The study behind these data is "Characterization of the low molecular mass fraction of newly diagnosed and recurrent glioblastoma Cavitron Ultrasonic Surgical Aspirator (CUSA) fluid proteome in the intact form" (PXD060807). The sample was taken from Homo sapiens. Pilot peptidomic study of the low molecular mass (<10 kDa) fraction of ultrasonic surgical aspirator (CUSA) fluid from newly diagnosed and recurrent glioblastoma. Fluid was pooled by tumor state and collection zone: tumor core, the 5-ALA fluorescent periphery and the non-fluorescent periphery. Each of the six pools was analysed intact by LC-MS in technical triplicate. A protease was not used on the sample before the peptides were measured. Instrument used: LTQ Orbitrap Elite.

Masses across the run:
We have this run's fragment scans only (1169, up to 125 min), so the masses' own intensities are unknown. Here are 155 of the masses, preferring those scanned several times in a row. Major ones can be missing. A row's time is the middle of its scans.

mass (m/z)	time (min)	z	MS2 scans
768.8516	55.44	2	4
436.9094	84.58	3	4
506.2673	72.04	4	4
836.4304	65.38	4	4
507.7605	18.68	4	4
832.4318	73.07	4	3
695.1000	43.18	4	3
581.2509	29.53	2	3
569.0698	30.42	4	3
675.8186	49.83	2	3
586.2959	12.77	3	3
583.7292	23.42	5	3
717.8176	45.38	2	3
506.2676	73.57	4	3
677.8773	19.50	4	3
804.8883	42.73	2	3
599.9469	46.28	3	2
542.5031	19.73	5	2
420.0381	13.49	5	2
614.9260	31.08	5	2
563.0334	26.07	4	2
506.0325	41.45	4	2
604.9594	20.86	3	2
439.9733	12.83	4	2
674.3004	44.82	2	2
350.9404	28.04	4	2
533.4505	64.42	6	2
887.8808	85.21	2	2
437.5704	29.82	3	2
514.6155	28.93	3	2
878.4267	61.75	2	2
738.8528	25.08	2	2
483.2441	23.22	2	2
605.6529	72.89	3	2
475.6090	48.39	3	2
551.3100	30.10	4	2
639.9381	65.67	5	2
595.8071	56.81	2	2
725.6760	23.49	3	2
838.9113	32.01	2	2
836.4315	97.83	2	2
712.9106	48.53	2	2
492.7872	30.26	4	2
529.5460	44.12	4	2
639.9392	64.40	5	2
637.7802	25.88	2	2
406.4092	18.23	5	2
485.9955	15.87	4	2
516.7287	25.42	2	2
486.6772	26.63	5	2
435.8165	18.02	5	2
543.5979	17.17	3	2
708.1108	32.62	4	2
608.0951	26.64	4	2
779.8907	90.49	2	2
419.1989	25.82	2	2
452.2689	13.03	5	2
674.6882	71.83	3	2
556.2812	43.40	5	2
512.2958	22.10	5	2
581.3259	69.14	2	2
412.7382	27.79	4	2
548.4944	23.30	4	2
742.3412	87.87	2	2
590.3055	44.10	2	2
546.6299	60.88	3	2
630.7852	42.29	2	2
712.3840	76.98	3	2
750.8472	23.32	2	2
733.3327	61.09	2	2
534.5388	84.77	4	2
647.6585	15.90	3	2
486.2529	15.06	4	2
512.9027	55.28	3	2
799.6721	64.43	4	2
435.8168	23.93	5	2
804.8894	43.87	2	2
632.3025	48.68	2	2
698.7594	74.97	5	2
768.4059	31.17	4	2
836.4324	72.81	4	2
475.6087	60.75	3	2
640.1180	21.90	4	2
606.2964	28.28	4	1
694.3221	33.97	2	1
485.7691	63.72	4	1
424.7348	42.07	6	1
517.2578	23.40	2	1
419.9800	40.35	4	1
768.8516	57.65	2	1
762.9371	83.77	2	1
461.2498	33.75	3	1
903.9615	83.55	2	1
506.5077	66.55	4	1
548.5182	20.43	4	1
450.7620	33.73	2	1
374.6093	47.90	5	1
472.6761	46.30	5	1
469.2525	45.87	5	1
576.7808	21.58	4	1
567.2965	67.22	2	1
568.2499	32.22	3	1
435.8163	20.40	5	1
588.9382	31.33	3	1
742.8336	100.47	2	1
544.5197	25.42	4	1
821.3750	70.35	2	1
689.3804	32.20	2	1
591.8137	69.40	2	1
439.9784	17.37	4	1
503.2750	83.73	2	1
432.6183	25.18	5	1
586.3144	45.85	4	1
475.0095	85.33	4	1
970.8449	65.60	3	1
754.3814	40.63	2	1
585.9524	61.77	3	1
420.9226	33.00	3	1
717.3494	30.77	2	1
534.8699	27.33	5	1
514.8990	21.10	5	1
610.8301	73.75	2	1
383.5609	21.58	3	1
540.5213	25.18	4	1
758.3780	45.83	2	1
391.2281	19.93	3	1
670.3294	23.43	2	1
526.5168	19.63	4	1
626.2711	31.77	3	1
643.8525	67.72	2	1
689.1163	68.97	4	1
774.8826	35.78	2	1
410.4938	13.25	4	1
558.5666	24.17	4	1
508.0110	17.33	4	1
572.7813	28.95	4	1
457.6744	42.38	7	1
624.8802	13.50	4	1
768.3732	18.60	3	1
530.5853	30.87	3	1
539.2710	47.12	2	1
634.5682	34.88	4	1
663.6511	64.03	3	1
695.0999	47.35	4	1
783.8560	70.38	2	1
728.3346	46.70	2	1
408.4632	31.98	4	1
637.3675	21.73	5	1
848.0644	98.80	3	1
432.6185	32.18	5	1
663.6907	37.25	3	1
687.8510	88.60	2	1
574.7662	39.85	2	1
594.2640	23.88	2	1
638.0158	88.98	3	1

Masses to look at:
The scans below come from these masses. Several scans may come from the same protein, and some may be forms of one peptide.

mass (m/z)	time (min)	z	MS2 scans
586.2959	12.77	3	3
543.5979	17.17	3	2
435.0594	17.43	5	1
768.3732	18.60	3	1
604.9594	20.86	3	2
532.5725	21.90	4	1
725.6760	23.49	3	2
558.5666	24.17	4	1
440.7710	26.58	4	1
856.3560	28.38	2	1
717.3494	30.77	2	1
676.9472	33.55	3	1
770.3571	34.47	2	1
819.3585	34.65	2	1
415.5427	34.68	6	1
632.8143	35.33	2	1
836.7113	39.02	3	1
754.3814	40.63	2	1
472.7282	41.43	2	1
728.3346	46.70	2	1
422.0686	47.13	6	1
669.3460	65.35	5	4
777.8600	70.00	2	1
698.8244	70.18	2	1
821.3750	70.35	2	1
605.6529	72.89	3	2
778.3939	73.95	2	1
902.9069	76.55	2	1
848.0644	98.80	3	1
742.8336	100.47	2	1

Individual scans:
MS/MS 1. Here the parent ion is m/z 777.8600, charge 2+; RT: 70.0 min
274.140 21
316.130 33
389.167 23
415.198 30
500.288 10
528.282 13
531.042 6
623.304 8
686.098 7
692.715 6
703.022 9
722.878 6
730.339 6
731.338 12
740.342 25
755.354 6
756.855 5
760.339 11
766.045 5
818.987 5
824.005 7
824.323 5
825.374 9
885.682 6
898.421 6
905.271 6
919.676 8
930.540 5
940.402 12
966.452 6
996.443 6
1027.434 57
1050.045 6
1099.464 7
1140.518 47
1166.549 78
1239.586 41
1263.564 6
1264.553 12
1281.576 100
Hits:
1. WEVISDEHGIDPTG, confident, 99%
Source protein: Tubulin beta-2A chain (TUBB2A, Q13885) (or a close relative)
Fragment matches:
ion	m/z
y3	274.140
b2	316.130
y4	389.167
b3	415.198
a4	500.288
b4	528.282
b6	730.339
b13-18^2+	731.338
b13^2+	740.342
y8	825.374
y9	940.402
b8	996.443
y10	1027.434
y11	1140.518
b10	1166.549
y12	1239.586
b11-18	1263.564
b11	1281.576

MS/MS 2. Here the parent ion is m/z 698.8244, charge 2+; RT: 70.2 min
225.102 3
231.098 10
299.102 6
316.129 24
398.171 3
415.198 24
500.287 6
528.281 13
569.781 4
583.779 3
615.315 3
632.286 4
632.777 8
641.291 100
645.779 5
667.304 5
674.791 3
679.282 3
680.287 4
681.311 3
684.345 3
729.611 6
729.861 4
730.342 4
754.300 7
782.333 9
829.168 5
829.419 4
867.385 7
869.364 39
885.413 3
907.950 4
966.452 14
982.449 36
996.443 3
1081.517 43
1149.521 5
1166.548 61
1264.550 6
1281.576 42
Compared with scan 1, the neutral mass is about 158.07 Da lighter. Shared peaks include that scan's b2, b3, b4, b6, b8, b10 and b11. Moved by the same mass: that scan's y4 to 231.098 (y2 here), y8 to 667.304 (y6 here), y9 to 782.333 (y7 here), y10 to 869.364 (y8 here), y11 to 982.449 (y9 here).
Hits:
1. WEVISDEHGIDP, confident, 99%
Source protein: Tubulin beta-2A chain (TUBB2A, Q13885) (or a close relative)
Fragment matches:
ion	m/z
y2	231.098
b2	316.129
b3	415.198
a4	500.287
b4	528.281
b10^2+	583.779
b5	615.315
b11-18^2+	632.286
b11^2+	641.291
y6	667.304
b6	730.342
y7	782.333
y8	869.364
y9	982.449
b8	996.443
y10	1081.517
b10	1166.548
b11	1281.576

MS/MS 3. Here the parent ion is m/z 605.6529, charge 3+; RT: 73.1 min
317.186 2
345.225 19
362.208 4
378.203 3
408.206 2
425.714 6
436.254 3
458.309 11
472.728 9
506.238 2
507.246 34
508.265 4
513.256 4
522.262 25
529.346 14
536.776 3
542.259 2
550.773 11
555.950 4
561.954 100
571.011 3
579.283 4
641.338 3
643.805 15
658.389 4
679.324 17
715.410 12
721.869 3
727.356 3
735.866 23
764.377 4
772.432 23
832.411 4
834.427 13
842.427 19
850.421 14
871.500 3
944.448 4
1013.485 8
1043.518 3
Hits:
1. EDMIRLGDLNEAGILR, probable, 90%
Source protein: Unconventional myosin-VIIa (MYO7A, Q13402)
Fragment matches:
ion	m/z
y7-17^2+	378.203
b7^2+	408.206
y4	458.309
b9-18^2+	513.256
b9^2+	522.262
y5	529.346
b10^2+	579.283
b11^2+	643.805
y6	658.389
b12^2+	679.324
b14^2+	764.377
y7	772.432
b9	1043.518

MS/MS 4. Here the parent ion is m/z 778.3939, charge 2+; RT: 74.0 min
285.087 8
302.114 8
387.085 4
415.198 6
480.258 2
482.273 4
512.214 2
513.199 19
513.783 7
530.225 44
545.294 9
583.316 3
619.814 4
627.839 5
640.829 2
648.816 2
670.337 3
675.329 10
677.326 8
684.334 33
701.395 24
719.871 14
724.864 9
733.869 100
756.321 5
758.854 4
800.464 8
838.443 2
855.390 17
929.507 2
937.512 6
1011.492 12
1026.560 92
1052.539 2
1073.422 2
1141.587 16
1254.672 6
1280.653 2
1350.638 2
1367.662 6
Hits:
1. WDLDPEVRPTSAVA, confident, 99%
Source protein: Apolipoprotein C-III (APOC3, P02656)
Fragment matches:
ion	m/z
b2	302.114
b3	415.198
int(PEVR)	482.273
b4-18	512.214
y10^2+	513.783
b4	530.225
y6	545.294
y12^2+	627.839
b11^2+	648.816
b12-18^2+	675.329
b12^2+	684.334
y7	701.395
b13-18^2+	724.864
b13^2+	733.869
b6	756.321
y8	800.464
b7	855.390
y9	929.507
b8	1011.492
y10	1026.560
y11	1141.587
y12	1254.672
b12-17	1350.638
b12	1367.662

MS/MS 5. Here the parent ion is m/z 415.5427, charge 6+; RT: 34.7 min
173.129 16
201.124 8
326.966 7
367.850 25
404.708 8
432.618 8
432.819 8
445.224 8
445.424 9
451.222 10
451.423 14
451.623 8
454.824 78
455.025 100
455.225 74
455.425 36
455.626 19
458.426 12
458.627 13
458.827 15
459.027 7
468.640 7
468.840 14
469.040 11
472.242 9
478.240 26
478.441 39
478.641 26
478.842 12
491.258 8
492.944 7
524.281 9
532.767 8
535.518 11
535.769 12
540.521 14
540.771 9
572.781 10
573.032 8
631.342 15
Hits: no reliable match

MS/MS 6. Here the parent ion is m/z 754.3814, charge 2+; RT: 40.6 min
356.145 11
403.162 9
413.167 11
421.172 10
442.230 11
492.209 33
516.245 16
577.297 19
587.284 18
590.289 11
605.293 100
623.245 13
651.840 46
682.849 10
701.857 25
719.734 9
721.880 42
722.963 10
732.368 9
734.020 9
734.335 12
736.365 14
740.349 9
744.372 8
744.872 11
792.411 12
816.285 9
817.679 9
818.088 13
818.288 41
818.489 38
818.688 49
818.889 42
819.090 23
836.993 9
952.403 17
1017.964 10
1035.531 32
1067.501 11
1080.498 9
Hits:
1. (+42.01)-TTEVGSVSEVKKDS, probable, 90%
Source protein: Band 4.1-like protein 2 (EPB41L2, O43491)
Fragment matches:
ion	m/z
b3-18	356.145
y13^2+	682.849
b13^2+	701.857
y7	792.411
y10	1035.531

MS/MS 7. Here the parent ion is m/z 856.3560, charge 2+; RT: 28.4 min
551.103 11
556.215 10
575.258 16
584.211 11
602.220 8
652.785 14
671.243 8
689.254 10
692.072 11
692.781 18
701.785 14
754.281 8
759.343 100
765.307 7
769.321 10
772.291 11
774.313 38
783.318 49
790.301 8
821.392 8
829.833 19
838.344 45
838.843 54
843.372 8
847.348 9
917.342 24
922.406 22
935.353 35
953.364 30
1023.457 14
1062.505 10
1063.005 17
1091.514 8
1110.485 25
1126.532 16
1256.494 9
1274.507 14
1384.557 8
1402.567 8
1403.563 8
Hits:
1. EYDGHSTYPSHQYQ, confident, 99%
Source protein: Flavin reductase (NADPH) (BLVRB, P30043)
Fragment matches:
ion	m/z
y4	575.258
b5-18	584.211
b5	602.220
y11^2+	652.785
b6-18	671.243
b6	689.254
b12-18^2+	692.781
b12^2+	701.785
y6	759.343
b7-18	772.291
b13-18^2+	774.313
b13^2+	783.318
b7	790.301
precursor-18^2+	847.348
y7	922.406
b8-18	935.353
b8	953.364
y8	1023.457
y9	1110.485
b11-18	1256.494
b11	1274.507
b12-18	1384.557
b12	1402.567
b12 M+1	1403.563

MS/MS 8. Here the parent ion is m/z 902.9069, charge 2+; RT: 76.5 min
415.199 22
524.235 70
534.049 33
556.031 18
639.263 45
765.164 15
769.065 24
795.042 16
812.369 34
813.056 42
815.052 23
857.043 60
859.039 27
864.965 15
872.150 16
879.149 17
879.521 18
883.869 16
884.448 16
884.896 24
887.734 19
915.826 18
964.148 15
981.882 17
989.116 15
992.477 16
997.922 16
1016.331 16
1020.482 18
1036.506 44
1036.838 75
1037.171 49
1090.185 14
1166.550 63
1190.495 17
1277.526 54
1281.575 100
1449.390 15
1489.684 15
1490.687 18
Relative to scan 1, the neutral mass is about 250.09 Da heavier. Recurring here: scan 1's b3, b10 and b11. Shifted by that mass: that scan's y3 to 524.235 (y5 here), y4 to 639.263 (y6 here), y9 to 1190.495 (y11 here), y10 to 1277.526 (y12 here), y12 to 1489.684 (y14 here).
Hits:
1. WEVISDEHGIDPTGSY, probable, 90%
Source protein: Tubulin beta-2A chain (TUBB2A, Q13885) (or a close relative)
Fragment matches:
ion	m/z
b3	415.199
y5	524.235
y6	639.263
b15^2+	812.369
b10	1166.550
y11	1190.495
y12	1277.526
b11	1281.575
y14	1489.684
y14 M+1	1490.687

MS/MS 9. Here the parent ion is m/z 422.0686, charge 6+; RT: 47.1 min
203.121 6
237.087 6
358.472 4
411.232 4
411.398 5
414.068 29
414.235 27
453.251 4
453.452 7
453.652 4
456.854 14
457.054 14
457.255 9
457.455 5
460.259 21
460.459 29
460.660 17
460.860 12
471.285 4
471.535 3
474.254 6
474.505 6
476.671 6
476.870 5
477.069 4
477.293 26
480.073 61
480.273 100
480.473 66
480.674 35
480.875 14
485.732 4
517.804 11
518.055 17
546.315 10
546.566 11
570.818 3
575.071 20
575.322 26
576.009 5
Hits:
1. MVDNWRPAQPLKNRQIKASFK, possible, 60%
Source protein: Carbonic anhydrase 2 (CA2, P00918), if the peptide is right
Fragment matches:
ion	m/z
a2	203.121
y12^3+	477.293
b8^2+	485.732
y9^2+	546.315
y15^3+	576.009

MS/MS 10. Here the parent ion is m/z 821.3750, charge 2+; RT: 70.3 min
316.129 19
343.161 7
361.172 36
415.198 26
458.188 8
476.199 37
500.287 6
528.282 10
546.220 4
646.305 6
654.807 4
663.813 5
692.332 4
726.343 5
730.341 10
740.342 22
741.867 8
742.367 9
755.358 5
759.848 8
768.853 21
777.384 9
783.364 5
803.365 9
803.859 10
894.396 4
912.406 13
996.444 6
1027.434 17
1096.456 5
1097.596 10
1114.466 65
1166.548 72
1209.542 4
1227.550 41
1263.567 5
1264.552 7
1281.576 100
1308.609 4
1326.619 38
Against scan 1, this peptide measures about 87.03 Da heavier. Recurring here: scan 1's b2, b3, b4, b6, b8, b10, b11 and b13^2+. Moved by the same mass: that scan's y3 to 361.172 (y4 here), y4 to 476.199 (y5 here), y8 to 912.406 (y9 here), y9 to 1027.434 (y10 here), y10 to 1114.466 (y11 here).
Hits:
1. WEVISDEHGIDPTGS, confident, 99%
Source protein: Tubulin beta-2A chain (TUBB2A, Q13885) (or a close relative)
Fragment matches:
ion	m/z
b2	316.129
y4-18	343.161
y4	361.172
b3	415.198
y5-18	458.188
y5	476.199
a4	500.287
b4	528.282
y7	646.305
y13-18^2+	654.807
y13^2+	663.813
b6	730.341
b13^2+	740.342
b14-18^2+	759.848
b14^2+	768.853
y8	783.364
y9-18	894.396
y9	912.406
b8	996.444
y10	1027.434
y11-18	1096.456
y11	1114.466
b10	1166.548
y12-18	1209.542
y12	1227.550
b11-18	1263.567
b11	1281.576
y13-18	1308.609
y13	1326.619

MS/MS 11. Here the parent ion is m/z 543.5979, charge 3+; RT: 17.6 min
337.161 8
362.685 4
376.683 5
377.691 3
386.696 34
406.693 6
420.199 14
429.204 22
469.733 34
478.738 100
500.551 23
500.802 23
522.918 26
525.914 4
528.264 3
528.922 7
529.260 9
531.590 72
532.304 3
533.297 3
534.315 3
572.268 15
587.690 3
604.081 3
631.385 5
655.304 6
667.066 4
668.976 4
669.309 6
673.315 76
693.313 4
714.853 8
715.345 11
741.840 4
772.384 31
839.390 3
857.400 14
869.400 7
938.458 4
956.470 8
Hits:
1. KAEDGATPSPSNETPK, probable, 90%
Source protein: Myristoylated alanine-rich C-kinase substrate (MARCKS, P29966)
Fragment matches:
ion	m/z
b7^2+	337.161
b8-18^2+	376.683
y7-18^2+	377.691
y7^2+	386.696
b9-18^2+	420.199
b9^2+	429.204
y9-18^2+	469.733
y9^2+	478.738
y10^2+	529.260
b6	572.268
b7-18	655.304
b7	673.315
b14^2+	693.313
b15^2+	741.840
y7	772.384
b9-18	839.390
b9	857.400
y9-18	938.458
y9	956.470

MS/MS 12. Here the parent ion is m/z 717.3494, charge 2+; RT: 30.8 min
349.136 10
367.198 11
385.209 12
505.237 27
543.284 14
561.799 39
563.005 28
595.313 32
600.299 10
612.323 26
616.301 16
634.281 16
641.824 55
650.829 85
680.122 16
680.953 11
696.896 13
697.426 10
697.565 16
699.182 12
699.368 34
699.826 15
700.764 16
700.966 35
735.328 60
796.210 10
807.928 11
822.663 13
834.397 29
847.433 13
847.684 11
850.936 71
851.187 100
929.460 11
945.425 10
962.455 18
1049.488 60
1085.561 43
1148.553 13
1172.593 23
Hits:
1. SPTVSQVTERSQD, confident, 99%
Source protein: Ankyrin-1 (ANK1, P16157)
Fragment matches:
ion	m/z
y3	349.136
b4-18	367.198
b4	385.209
y4	505.237
b10^2+	543.284
b6	600.299
y11-18^2+	616.301
y5	634.281
b12-18^2+	641.824
b12^2+	650.829
b7	699.368
y6	735.328
y7	834.397
b9	929.460
y8-17	945.425
y8	962.455
y9	1049.488
b10	1085.561
y10	1148.553
b11	1172.593

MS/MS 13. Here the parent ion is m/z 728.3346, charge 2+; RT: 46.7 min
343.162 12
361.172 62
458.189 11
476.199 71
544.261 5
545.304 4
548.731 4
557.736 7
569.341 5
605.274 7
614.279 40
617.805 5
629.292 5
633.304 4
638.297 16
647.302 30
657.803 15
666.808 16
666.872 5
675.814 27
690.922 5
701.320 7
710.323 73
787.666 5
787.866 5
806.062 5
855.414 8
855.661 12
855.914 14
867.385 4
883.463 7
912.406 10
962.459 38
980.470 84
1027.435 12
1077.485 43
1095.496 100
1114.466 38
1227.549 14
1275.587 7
Relative to scan 10, the neutral mass is about 186.08 Da lighter. Recurring here: that scan's y4, y5, y9, y10, y11 and y12. Moved by the same mass, divided by the ion's charge: scan 10's b6 to 544.261 (b5 here), b10 to 980.470 (b9 here), b11 to 1095.496 (b10 here), b13^2+ to 647.302 (b12^2+ here), b14^2+ to 675.814 (b13^2+ here).
Hits:
1. EVISDEHGIDPTGS, confident, 99%
Source protein: Tubulin beta-2A chain (TUBB2A, Q13885) (or a close relative)
Fragment matches:
ion	m/z
y4-18	343.162
y4	361.172
y5-18	458.189
y5	476.199
b5	544.261
y11-18^2+	548.731
y11^2+	557.736
y12-18^2+	605.274
y12^2+	614.279
b12-18^2+	638.297
b12^2+	647.302
b13-18^2+	666.808
b13^2+	675.814
b8	867.385
y9	912.406
b9-18	962.459
b9	980.470
y10	1027.435
b10-18	1077.485
b10	1095.496
y11	1114.466
y12	1227.549
b12-18	1275.587

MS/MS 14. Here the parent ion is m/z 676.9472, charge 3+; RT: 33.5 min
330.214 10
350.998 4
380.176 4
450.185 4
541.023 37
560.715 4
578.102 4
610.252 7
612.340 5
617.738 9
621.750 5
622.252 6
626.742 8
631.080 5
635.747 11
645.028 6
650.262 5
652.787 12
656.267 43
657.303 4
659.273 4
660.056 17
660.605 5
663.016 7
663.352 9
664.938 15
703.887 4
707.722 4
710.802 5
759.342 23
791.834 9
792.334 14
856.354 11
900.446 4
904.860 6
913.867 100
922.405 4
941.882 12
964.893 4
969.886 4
Relative to scan 7, the neutral mass is about 317.12 Da heavier. Recurring here: scan 7's y6, y7 and y11^2+. Moved by the same mass, divided by the ion's charge: scan 7's b13^2+ to 941.882 (b16^2+ here).
Hits:
1. TTDEYDGHSTYPSHQYQ, probable, 90%
Source protein: Flavin reductase (NADPH) (BLVRB, P30043)
Fragment matches:
ion	m/z
y6^2+	380.176
b11-18^2+	626.742
b11^2+	635.747
y11^2+	652.787
y6	759.342
y13^2+	791.834
y13^2+ M+1	792.334
y14^2+	856.354
y15-18^2+	904.860
y15^2+	913.867
y7	922.405
b16^2+	941.882

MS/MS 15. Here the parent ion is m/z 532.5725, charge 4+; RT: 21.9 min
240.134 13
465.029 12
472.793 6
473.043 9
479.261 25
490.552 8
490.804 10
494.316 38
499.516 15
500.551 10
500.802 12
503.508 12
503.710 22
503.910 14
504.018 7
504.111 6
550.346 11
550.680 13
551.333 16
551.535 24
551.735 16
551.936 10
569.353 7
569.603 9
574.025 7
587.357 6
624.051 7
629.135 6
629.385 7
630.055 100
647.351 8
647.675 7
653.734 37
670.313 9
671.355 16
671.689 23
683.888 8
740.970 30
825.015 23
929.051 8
Hits:
1. PAAPAAPAPAEKTPVKKKARK, probable, 90%
Source protein: Histone H1.4 (H1-4, P10412)
Fragment matches:
ion	m/z
b3	240.134
y18^4+	472.793
y18^4+ M+1	473.043
b6	479.261
y19^4+	490.552
y19^4+ M+1	490.804
y13^3+	494.316
y15^3+	550.346
y15^3+ M+1	550.680
y16^3+	574.025
y18^3+	630.055
b8	647.351
y19^3+	653.734
y13^2+	740.970
y15^2+	825.015

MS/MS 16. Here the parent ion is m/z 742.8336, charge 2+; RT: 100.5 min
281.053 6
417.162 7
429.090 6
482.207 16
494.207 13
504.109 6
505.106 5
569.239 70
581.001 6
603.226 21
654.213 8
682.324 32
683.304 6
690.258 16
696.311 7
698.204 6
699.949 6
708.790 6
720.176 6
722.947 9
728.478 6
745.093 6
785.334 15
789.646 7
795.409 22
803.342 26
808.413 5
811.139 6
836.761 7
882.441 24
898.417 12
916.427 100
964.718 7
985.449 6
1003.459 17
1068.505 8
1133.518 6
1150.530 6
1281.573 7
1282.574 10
Hits:
1. SEAEDASLLSFMQG, confident, 99%
Source protein: Apolipoprotein C-III (APOC3, P02656)
Fragment matches:
ion	m/z
b4	417.162
y4	482.207
int(SFMQ)	494.207
y5	569.239
b6	603.226
y6	682.324
b7	690.258
b8-18	785.334
y7	795.409
b8	803.342
y8	882.441
b9-18	898.417
b9	916.427
b10-18	985.449
b10	1003.459
y10	1068.505
b11	1150.530
b12	1281.573
b12 M+1	1282.574

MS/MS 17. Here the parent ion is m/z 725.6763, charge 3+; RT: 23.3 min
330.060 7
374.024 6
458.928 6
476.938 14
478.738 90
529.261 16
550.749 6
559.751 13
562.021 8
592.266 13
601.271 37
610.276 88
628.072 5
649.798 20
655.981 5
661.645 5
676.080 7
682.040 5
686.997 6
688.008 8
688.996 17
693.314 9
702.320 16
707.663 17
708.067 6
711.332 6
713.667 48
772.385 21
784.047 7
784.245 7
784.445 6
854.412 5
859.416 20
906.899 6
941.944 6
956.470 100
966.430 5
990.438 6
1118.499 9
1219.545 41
Relative to scan 11, this peptide measures about 546.24 Da heavier. Shared peaks include scan 11's y7, y9, y9^2+ and y10^2+. Moved by the same mass, divided by the ion's charge: scan 11's b6 to 1118.499 (b12 here), b7 to 1219.545 (b13 here), b7^2+ to 610.276 (b13^2+ here), b9^2+ to 702.320 (b15^2+ here), b14^2+ to 966.430 (b20^2+ here).
Hits:
1. SSTSSPKAEDGATPSPSNETPK, probable, 90%
Source protein: Myristoylated alanine-rich C-kinase substrate (MARCKS, P29966)
Fragment matches:
ion	m/z
y9^2+	478.738
y10^2+	529.261
b12-18^2+	550.749
b12^2+	559.751
b13-18^2+	601.271
b13^2+	610.276
b14-18^2+	649.798
b15-18^2+	693.314
b15^2+	702.320
y7	772.385
y17-18^2+	854.412
y8	859.416
b19-18^2+	906.899
y19-17^2+	941.944
y9	956.470
b20^2+	966.430
b10	990.438
b12	1118.499
b13	1219.545

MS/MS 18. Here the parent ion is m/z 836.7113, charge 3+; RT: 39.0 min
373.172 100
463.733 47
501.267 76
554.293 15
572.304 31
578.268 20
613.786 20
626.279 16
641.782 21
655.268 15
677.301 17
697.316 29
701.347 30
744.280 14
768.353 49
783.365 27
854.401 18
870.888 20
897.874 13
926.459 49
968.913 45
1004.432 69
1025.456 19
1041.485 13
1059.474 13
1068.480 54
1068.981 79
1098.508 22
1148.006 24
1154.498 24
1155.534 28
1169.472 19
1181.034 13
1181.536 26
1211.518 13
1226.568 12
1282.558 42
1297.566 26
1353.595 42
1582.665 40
Hits:
1. DKEEEQPLWAANENSVQM(+15.99)MRS, possible, 50%
2. DKEEEQPLWAANENSVQMM(+15.99)RS, possible, 40%
Localization is not certain.
Source protein: Centrosomal protein of 97 kDa (CEP97, Q8IW35)
Fragment matches for the first candidate:
ion	m/z
b3	373.172
b9^2+	578.268
b10^2+	613.786
y11^2+	641.782
y12^2+	677.301
b12-18^2+	697.316
y18-18^2+	1059.474
y18^2+	1068.480
y18^2+ M+1	1068.981
b9	1155.534
y10	1211.518
b10	1226.568
y11	1282.558
y12	1353.595

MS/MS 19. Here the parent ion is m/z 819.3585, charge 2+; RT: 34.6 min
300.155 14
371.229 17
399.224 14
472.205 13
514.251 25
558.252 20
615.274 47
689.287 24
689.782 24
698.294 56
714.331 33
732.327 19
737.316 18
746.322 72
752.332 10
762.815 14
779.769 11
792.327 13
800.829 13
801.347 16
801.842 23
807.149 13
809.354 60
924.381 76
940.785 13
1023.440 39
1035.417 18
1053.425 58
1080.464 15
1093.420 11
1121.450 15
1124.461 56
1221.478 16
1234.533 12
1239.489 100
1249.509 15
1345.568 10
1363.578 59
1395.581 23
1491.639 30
Hits:
1. IEGVDAEDGHGPGEQQ, confident, 99%
Source protein: Complement factor B (CFB, P00751)
Fragment matches:
ion	m/z
b3	300.155
a4	371.229
b4	399.224
b5	514.251
y5	558.252
y6	615.274
y14-18^2+	689.287
y14-17^2+	689.782
y14^2+	698.294
b7	714.331
b15-18^2+	737.316
b15^2+	746.322
y7	752.332
y15^2+	762.815
y8-17	792.327
y8	809.354
y9	924.381
b10	1023.440
y10-18	1035.417
y10	1053.425
b11	1080.464
y11	1124.461
y12-18	1221.478
b13	1234.533
y12	1239.489
b14-18	1345.568
b14	1363.578
y14	1395.581
b15	1491.639

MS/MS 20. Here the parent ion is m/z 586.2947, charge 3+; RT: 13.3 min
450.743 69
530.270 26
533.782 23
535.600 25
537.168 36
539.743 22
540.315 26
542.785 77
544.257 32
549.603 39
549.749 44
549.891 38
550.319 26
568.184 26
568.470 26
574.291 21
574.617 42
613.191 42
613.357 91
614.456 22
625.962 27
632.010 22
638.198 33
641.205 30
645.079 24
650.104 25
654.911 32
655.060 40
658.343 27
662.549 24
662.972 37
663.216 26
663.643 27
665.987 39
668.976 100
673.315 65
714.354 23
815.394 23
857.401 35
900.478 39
Against scan 11, the neutral mass is about 128.09 Da heavier. The peaks in common include that scan's b7 and b9. Moved by the same mass, divided by the ion's charge: scan 11's y7 to 900.478 (y8 here), y7^2+ to 450.743 (y8^2+ here), y9^2+ to 542.785 (y10^2+ here).
Hits:
1. KAEDGATPSPSNETPKK, possible, 60%
Source protein: Myristoylated alanine-rich C-kinase substrate (MARCKS, P29966), if the peptide is right
Fragment matches:
ion	m/z
y8^2+	450.743
y10-18^2+	533.782
y10^2+	542.785
b7	673.315
b9	857.401
y8	900.478

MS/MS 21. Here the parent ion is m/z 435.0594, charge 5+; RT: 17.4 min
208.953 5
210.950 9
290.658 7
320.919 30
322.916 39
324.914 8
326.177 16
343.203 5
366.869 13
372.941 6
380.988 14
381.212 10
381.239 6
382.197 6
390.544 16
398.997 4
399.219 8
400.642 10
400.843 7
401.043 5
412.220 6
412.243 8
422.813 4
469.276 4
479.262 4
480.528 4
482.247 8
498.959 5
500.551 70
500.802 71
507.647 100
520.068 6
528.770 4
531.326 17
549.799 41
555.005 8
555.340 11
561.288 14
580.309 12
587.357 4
Hits:
1. TAPAAPAAPAPAEKTPVKKKAR, possible, 60%
Source protein: Histone H1.4 (H1-4, P10412), if the peptide is right
Fragment matches:
ion	m/z
y20^5+	400.642
y20^5+ M+1	400.843
y20^5+ M+2	401.043
b5	412.220
int(PAAPAA)	479.262
y14^3+	507.647
y15^3+	531.326
y16^3+	555.005
y16^3+ M+1	555.340
b7	580.309
y17^3+	587.357

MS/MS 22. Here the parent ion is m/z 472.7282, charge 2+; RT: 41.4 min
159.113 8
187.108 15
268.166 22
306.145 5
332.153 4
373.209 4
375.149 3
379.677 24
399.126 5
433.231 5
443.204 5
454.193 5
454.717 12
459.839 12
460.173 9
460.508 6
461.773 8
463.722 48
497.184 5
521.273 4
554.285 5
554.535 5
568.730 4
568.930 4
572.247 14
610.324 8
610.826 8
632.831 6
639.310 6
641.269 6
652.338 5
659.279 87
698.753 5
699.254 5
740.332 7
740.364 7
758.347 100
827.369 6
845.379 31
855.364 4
Hits:
1. VSVSEHTW, confident, 99%
Source protein: Ankyrin-1 (ANK1, P16157)
Fragment matches:
ion	m/z
a2	159.113
b2	187.108
b3-18	268.166
y2	306.145
b4	373.209
y6^2+	379.677
y3	443.204
precursor-18^2+	463.722
y4	572.247
b6	639.310
y5-18	641.269
y5	659.279
y6-18	740.332
b7	740.364
y6	758.347
y7-18	827.369
y7	845.379

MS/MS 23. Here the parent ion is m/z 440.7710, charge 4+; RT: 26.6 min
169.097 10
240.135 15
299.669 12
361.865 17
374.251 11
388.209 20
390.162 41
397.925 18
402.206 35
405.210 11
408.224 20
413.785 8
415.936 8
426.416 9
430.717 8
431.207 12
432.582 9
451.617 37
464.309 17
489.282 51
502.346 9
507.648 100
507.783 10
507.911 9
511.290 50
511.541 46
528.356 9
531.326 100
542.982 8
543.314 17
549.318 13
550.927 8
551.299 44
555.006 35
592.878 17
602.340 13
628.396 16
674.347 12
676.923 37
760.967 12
Against scan 15, the neutral mass is about 367.21 Da lighter. Shared peaks include scan 15's b3. Moved by the same mass, divided by the ion's charge: that scan's y16^3+ to 451.617 (y12^3+ here), y18^3+ to 507.648 (y14^3+ here), y19^3+ to 531.326 (y15^3+ here).
Hits:
1. PAAPAPAEKTPVKKKAR, confident, 99%
Source protein: Histone H1.4 (H1-4, P10412)
Fragment matches:
ion	m/z
b2	169.097
b3	240.135
y3	374.251
b5	408.224
y7^2+	413.785
y12^3+	451.617
y8^2+	464.309
y4	502.346
y14^3+	507.648
y9^2+	528.356
y15^3+	531.326
y16^3+	555.006
y10^2+	592.878
y11^2+	628.396
y12^2+	676.923
y14^2+	760.967

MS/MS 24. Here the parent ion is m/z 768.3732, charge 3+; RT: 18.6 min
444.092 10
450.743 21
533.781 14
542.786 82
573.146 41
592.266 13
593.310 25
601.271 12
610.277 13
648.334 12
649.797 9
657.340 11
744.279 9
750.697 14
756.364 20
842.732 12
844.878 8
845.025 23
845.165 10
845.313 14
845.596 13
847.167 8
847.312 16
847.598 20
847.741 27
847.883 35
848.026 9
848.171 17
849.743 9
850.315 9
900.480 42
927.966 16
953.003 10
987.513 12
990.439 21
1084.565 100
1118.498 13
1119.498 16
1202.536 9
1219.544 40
Relative to scan 17, this peptide measures about 128.09 Da heavier. The peaks in common include scan 17's b10, b12, b13 and b13^2+. Moved by the same mass, divided by the ion's charge: scan 17's y7 to 900.480 (y8 here), y8 to 987.513 (y9 here), y9 to 1084.565 (y10 here), y9^2+ to 542.786 (y10^2+ here), y10^2+ to 593.310 (y11^2+ here).
Hits:
1. SSTSSPKAEDGATPSPSNETPKK, possible, 60%
Source protein: Myristoylated alanine-rich C-kinase substrate (MARCKS, P29966), if the peptide is right
Fragment matches:
ion	m/z
y8^2+	450.743
y10-18^2+	533.781
y10^2+	542.786
y11^2+	593.310
b13-18^2+	601.271
b13^2+	610.277
y13-18^2+	648.334
b14-18^2+	649.797
y13^2+	657.340
y8	900.480
y9	987.513
b10	990.439
y10	1084.565
b12	1118.498
b12 M+1	1119.498
b13	1219.544

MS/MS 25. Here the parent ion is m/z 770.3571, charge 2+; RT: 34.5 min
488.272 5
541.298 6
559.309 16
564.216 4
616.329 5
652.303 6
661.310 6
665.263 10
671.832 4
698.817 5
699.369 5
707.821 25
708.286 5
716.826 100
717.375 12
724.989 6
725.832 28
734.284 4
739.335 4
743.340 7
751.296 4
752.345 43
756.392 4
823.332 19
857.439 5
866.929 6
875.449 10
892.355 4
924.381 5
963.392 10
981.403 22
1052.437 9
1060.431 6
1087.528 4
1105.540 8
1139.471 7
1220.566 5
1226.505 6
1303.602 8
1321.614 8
Hits:
1. IVTSSAGTGTTEDTEA, confident, 99%
Source protein: SAP domain-containing ribonucleoprotein (SARNP, P82979)
Fragment matches:
ion	m/z
b5	488.272
b6-18	541.298
b6	559.309
y5	564.216
b7	616.329
y6	665.263
b8-18	699.369
b8	717.375
b9-18	756.392
y8	823.332
b10-18	857.439
b10	875.449
y9	924.381
y10-18	963.392
y10	981.403
y11	1052.437
b12-18	1087.528
b12	1105.540
y12	1139.471
b13	1220.566
y13	1226.505
b14-18	1303.602
b14	1321.614

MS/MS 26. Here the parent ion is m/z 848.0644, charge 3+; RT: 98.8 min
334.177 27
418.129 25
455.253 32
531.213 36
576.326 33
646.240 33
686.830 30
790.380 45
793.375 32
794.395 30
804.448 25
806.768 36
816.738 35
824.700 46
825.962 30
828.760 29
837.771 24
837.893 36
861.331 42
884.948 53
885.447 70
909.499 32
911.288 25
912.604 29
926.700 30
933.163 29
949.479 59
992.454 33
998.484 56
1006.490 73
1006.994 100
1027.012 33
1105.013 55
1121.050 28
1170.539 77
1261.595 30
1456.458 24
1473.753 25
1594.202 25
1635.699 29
Hits:
1. (+42.01)-MEDLDQSPLVSSSDSPPRPQPAF, probable, 90%
Source protein: Reticulon-4 (RTN4, Q9NQC3)
Fragment matches:
ion	m/z
y3	334.177
b3	418.129
y8^2+	455.253
b4	531.213
int(PPRPQ)	576.326
b5	646.240
y13^2+	686.830
y22^3+	790.380
b7	861.331
y17^2+	884.948
y17^2+ M+1	885.447
y8	909.499
b18^2+	992.454
y19^2+	1006.490
y19^2+ M+1	1006.994
b20^2+	1105.013
b10	1170.539

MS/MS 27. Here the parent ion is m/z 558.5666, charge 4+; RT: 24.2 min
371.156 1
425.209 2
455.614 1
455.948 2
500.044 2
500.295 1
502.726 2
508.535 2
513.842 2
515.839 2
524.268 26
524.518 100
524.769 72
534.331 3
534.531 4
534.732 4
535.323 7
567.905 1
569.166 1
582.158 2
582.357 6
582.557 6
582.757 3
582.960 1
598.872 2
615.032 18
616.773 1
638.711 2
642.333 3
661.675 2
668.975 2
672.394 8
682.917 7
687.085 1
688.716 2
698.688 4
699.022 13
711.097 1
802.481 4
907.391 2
Hits:
1. SETAPAAPAAPAPAEKTPVKKKA, probable, 90%
Source protein: Histone H1.4 (H1-4, P10412)
Fragment matches:
ion	m/z
b4-18	371.156
y13^3+	455.614
y16^3+	535.323
y11^2+	598.872
y19^3+	615.032
y20^3+	638.711
y21^3+	672.394
y13^2+	682.917
y16^2+	802.481

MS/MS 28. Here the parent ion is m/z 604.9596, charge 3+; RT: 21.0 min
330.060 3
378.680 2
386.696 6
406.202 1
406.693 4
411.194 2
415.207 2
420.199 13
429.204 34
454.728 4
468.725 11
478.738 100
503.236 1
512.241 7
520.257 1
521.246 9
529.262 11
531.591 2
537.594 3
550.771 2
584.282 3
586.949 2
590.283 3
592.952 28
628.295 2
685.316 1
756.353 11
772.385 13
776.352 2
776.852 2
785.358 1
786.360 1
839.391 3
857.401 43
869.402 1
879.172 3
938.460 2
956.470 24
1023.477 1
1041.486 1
Relative to scan 11, this peptide measures about 184.09 Da heavier. Recurring here: that scan's y7, y7^2+, y9, y9^2+ and y10^2+. Moved by the same mass, divided by the ion's charge: scan 11's b6 to 756.353 (b8 here), b7 to 857.401 (b9 here), b7^2+ to 429.204 (b9^2+ here), b9 to 1041.486 (b11 here), b9^2+ to 521.246 (b11^2+ here).
Hits:
1. SPKAEDGATPSPSNETPK, probable, 90%
Source protein: Myristoylated alanine-rich C-kinase substrate (MARCKS, P29966)
Fragment matches:
ion	m/z
b8^2+	378.680
y7^2+	386.696
b9-18^2+	420.199
b9^2+	429.204
b10-18^2+	468.725
y9^2+	478.738
b11-18^2+	512.241
y10-18^2+	520.257
b11^2+	521.246
y10^2+	529.262
y12-18^2+	584.282
b6	628.295
b7	685.316
b8	756.353
y7	772.385
b16-18^2+	776.352
b16-18^2+ M+1	776.852
b16^2+	785.358
b9-18	839.391
b9	857.401
y9-18	938.460
y9	956.470
b11-18	1023.477
b11	1041.486

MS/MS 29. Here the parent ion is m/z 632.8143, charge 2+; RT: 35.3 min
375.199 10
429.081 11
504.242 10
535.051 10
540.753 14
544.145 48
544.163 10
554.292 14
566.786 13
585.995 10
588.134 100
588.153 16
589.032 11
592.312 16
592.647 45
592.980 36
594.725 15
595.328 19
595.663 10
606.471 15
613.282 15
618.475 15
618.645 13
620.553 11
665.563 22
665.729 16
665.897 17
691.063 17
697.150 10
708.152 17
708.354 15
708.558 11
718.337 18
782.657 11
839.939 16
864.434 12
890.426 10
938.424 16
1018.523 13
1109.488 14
Hits:
1. LAAAGYDVEKNN, probable, 90%
Source protein: Histone H1.4 (H1-4, P10412) (or a close relative)
Fragment matches:
ion	m/z
y3	375.199
y4	504.242
y10^2+	540.753
b11^2+	566.786
y6	718.337
b9	890.426
y8	938.424
b10	1018.523

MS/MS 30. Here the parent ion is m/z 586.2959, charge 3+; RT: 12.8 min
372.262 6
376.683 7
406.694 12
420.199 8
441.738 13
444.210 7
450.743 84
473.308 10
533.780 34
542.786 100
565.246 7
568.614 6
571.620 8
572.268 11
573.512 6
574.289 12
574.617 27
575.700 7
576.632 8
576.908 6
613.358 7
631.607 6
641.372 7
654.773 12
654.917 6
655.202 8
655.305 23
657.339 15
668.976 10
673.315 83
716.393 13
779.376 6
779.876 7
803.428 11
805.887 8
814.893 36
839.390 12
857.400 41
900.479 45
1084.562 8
Relative to scan 11, this peptide measures about 128.09 Da heavier. The peaks in common include that scan's b6, b7 and b9. Shifted by that mass, divided by the ion's charge: that scan's b15^2+ to 805.887 (b16^2+ here), y7 to 900.479 (y8 here), y7^2+ to 450.743 (y8^2+ here), y9 to 1084.562 (y10 here), y9^2+ to 542.786 (y10^2+ here).
Hits:
1. KAEDGATPSPSNETPKK, confident, 99%
Source protein: Myristoylated alanine-rich C-kinase substrate (MARCKS, P29966)
Fragment matches:
ion	m/z
y3	372.262
b8-18^2+	376.683
b9-18^2+	420.199
y8-18^2+	441.738
b4	444.210
y8^2+	450.743
y4	473.308
y10-18^2+	533.780
y10^2+	542.786
b6	572.268
b7-18	655.305
y13^2+	657.339
b7	673.315
y6	716.393
y15^2+	779.376
y15^2+ M+1	779.876
y7	803.428
b16^2+	805.887
y16^2+	814.893
b9-18	839.390
b9	857.400
y8	900.479
y10	1084.562

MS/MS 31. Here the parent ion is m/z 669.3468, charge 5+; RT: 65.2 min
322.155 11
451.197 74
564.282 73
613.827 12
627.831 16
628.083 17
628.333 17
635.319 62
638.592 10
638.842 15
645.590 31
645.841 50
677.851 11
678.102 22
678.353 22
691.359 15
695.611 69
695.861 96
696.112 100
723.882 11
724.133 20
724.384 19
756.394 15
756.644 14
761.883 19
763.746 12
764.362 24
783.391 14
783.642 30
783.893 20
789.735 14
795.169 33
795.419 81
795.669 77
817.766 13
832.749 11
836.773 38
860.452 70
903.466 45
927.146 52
Hits: no reliable match

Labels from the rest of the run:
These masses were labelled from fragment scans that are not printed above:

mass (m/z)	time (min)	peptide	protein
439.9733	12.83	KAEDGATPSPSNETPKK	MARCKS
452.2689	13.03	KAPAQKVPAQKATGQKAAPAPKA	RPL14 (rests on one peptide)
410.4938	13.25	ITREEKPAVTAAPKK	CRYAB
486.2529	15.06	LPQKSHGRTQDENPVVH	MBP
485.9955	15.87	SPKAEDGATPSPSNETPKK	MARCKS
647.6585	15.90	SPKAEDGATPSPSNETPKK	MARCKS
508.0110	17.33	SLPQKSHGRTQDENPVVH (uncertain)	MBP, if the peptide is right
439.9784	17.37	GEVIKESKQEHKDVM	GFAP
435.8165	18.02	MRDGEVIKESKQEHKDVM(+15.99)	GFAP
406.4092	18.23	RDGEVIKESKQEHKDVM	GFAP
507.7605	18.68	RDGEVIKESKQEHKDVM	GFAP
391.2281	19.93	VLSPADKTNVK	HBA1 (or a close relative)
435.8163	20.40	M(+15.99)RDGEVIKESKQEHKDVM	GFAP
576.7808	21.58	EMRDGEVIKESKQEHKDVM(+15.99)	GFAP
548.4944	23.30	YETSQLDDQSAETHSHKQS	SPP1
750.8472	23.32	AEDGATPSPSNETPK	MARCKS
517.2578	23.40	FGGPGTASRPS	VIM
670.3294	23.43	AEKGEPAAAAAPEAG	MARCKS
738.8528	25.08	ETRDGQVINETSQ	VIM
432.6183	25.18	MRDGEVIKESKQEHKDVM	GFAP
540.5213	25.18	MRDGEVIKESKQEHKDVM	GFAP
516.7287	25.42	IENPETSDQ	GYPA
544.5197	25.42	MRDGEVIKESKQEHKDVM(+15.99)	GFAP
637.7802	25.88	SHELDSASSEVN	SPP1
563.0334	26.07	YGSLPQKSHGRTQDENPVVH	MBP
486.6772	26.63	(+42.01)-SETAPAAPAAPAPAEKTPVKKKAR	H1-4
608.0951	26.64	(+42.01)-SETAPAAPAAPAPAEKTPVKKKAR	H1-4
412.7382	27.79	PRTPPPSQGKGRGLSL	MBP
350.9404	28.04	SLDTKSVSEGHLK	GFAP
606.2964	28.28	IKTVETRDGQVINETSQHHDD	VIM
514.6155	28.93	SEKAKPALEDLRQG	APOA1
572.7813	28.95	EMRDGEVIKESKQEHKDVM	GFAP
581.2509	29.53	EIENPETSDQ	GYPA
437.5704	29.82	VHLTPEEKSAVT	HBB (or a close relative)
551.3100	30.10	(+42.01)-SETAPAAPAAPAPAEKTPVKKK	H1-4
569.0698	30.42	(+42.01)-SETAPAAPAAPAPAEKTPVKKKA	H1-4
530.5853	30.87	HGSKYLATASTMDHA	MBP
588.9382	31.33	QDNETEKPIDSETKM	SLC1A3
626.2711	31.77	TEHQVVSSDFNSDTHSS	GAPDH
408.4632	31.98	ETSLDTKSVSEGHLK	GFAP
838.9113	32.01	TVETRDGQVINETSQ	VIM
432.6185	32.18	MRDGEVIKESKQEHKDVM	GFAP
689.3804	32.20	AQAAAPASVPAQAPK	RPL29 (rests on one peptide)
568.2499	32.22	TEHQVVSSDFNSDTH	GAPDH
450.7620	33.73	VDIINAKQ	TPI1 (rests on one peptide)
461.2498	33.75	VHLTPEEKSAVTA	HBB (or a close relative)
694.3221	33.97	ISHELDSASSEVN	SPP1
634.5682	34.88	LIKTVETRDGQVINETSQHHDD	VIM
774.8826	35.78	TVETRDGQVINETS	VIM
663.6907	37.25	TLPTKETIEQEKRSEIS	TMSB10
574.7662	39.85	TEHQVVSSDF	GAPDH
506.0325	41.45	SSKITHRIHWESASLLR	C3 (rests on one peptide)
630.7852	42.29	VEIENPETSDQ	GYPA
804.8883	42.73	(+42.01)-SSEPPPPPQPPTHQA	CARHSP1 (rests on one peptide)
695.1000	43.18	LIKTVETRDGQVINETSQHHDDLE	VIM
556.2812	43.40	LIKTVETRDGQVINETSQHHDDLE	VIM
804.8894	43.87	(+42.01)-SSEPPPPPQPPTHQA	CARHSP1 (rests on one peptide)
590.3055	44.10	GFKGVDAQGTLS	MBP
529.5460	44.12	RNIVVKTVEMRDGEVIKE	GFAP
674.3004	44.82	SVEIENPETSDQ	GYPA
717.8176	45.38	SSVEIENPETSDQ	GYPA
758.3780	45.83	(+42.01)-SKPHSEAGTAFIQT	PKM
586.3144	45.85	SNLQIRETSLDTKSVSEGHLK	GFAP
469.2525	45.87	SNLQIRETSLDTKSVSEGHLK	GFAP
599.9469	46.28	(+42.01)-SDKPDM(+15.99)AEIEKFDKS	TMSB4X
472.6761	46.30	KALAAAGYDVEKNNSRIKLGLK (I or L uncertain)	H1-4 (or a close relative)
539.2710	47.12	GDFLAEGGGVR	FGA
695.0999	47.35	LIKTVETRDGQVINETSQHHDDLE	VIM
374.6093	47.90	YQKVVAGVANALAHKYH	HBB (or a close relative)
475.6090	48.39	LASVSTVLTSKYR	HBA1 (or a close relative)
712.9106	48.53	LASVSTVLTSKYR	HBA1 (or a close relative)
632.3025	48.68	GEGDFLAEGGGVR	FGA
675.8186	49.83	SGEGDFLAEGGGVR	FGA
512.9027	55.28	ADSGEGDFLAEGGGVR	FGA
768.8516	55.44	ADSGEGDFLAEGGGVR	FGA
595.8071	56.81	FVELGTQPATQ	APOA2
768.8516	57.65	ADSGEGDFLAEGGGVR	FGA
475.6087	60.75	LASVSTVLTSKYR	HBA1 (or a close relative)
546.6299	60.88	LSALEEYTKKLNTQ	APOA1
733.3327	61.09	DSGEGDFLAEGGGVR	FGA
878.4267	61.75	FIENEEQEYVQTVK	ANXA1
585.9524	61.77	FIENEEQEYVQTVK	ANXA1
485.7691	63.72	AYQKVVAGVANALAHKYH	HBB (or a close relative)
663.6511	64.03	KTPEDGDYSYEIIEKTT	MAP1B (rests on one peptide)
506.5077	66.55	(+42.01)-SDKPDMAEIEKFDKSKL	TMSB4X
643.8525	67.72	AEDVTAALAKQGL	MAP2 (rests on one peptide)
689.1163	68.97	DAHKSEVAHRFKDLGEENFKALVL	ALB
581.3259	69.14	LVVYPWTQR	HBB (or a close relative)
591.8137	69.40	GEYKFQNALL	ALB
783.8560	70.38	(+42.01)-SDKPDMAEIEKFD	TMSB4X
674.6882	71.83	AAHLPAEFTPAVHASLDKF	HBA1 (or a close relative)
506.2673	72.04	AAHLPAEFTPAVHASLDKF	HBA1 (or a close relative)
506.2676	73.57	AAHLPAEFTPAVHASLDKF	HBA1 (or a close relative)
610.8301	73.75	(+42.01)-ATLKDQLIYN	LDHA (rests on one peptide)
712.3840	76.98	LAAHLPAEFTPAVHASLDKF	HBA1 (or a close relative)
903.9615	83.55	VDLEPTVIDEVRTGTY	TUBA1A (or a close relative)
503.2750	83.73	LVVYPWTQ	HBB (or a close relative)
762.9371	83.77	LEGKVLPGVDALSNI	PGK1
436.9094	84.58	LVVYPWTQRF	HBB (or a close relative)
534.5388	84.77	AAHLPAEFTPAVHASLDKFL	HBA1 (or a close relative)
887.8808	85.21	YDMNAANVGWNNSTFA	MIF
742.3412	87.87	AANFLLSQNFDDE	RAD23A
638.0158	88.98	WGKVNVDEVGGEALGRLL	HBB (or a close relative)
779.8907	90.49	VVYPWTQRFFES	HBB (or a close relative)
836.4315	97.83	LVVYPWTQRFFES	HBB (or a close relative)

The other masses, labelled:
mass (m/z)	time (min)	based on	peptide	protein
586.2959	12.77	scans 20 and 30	KAEDGATPSPSNETPKK	MARCKS
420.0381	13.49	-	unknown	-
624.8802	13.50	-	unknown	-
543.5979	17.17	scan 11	KAEDGATPSPSNETPK	MARCKS
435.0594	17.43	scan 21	TAPAAPAAPAPAEKTPVKKKAR (uncertain)	H1-4, if the peptide is right
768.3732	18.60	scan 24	SSTSSPKAEDGATPSPSNETPKK (uncertain)	MARCKS, if the peptide is right
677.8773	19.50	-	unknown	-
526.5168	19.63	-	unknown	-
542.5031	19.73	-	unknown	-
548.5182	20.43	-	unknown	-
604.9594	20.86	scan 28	SPKAEDGATPSPSNETPK	MARCKS
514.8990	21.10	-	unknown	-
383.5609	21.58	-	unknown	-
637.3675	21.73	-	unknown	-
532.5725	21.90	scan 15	PAAPAAPAPAEKTPVKKKARK	H1-4
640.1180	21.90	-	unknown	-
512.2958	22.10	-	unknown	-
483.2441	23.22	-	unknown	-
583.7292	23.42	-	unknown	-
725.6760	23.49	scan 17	SSTSSPKAEDGATPSPSNETPK	MARCKS
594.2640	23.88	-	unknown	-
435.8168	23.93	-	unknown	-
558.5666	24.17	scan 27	SETAPAAPAAPAPAEKTPVKKKA	H1-4
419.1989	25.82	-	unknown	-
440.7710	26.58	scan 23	PAAPAPAEKTPVKKKAR	H1-4
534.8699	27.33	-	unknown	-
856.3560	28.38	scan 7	EYDGHSTYPSHQYQ	BLVRB
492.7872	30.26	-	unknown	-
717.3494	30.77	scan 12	SPTVSQVTERSQD	ANK1
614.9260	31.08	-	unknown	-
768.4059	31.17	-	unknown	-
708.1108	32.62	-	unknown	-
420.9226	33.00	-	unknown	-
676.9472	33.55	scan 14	TTDEYDGHSTYPSHQYQ	BLVRB
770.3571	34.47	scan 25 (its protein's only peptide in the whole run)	IVTSSAGTGTTEDTEA	SARNP (rests on one peptide)
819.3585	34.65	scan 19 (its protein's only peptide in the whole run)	IEGVDAEDGHGPGEQQ	CFB (rests on one peptide)
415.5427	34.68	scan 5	unknown	-
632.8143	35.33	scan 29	LAAAGYDVEKNN	H1-4 (or a close relative)
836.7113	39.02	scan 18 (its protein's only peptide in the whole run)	DKEEEQPLWAANENSVQM(+15.99)MRS (site uncertain)	CEP97 (rests on one peptide)
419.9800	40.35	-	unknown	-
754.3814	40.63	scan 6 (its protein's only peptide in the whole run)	(+42.01)-TTEVGSVSEVKKDS	EPB41L2 (rests on one peptide)
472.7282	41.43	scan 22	VSVSEHTW	ANK1
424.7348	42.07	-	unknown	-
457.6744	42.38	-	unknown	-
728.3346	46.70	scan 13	EVISDEHGIDPTGS	TUBB2A (or a close relative)
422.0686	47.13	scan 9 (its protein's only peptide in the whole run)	MVDNWRPAQPLKNRQIKASFK (uncertain)	CA2, if the peptide is right (rests on one peptide)
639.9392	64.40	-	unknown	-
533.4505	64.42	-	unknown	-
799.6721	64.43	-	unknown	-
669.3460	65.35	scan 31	unknown	-
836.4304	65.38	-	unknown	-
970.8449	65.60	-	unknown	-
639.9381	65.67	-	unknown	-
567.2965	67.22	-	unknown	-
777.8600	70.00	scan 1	WEVISDEHGIDPTG	TUBB2A (or a close relative)
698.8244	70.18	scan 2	WEVISDEHGIDP	TUBB2A (or a close relative)
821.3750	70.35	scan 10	WEVISDEHGIDPTGS	TUBB2A (or a close relative)
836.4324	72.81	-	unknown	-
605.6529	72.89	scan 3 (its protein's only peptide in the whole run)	EDMIRLGDLNEAGILR	MYO7A (rests on one peptide)
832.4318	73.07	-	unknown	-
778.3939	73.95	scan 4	WDLDPEVRPTSAVA	APOC3
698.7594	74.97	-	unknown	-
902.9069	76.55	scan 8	WEVISDEHGIDPTGSY	TUBB2A (or a close relative)
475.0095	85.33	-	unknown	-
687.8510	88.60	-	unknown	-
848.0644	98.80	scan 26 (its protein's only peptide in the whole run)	(+42.01)-MEDLDQSPLVSSSDSPPRPQPAF	RTN4 (rests on one peptide)
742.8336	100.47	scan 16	SEAEDASLLSFMQG	APOC3

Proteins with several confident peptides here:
- Scans 1, 2, 8, 10 and 13: 5 peptides of Tubulin beta-2A chain (TUBB2A, Q13885). These scans cover residues 21-36 of its 445 residues. Each could also come from a close relative.
- Scans 4 and 16: 2 peptides of Apolipoprotein C-III (APOC3, P02656). These scans cover residues 21-34 and 85-98 of its 99 residues.
- Scans 7 and 14: 2 peptides of Flavin reductase (NADPH) (BLVRB, P30043). These scans cover residues 190-206 of its 206 residues.
- Scans 11, 17, 28 and 30: 4 peptides of Myristoylated alanine-rich C-kinase substrate (MARCKS, P29966). These scans cover residues 131-153 of its 332 residues. Scans 20 and 24 may belong here too.
- Scans 12 and 22: 2 peptides of Ankyrin-1 (ANK1, P16157). These scans cover residues 1686-1698 and 1755-1762 of its 1881 residues.
- Scans 15, 23, 27 and 29: 4 peptides of Histone H1.4 (H1-4, P10412). These scans cover residues 2-26 and 66-77 of its 219 residues. 1 of the peptides could also come from a close relative. Scan 21 may belong here too.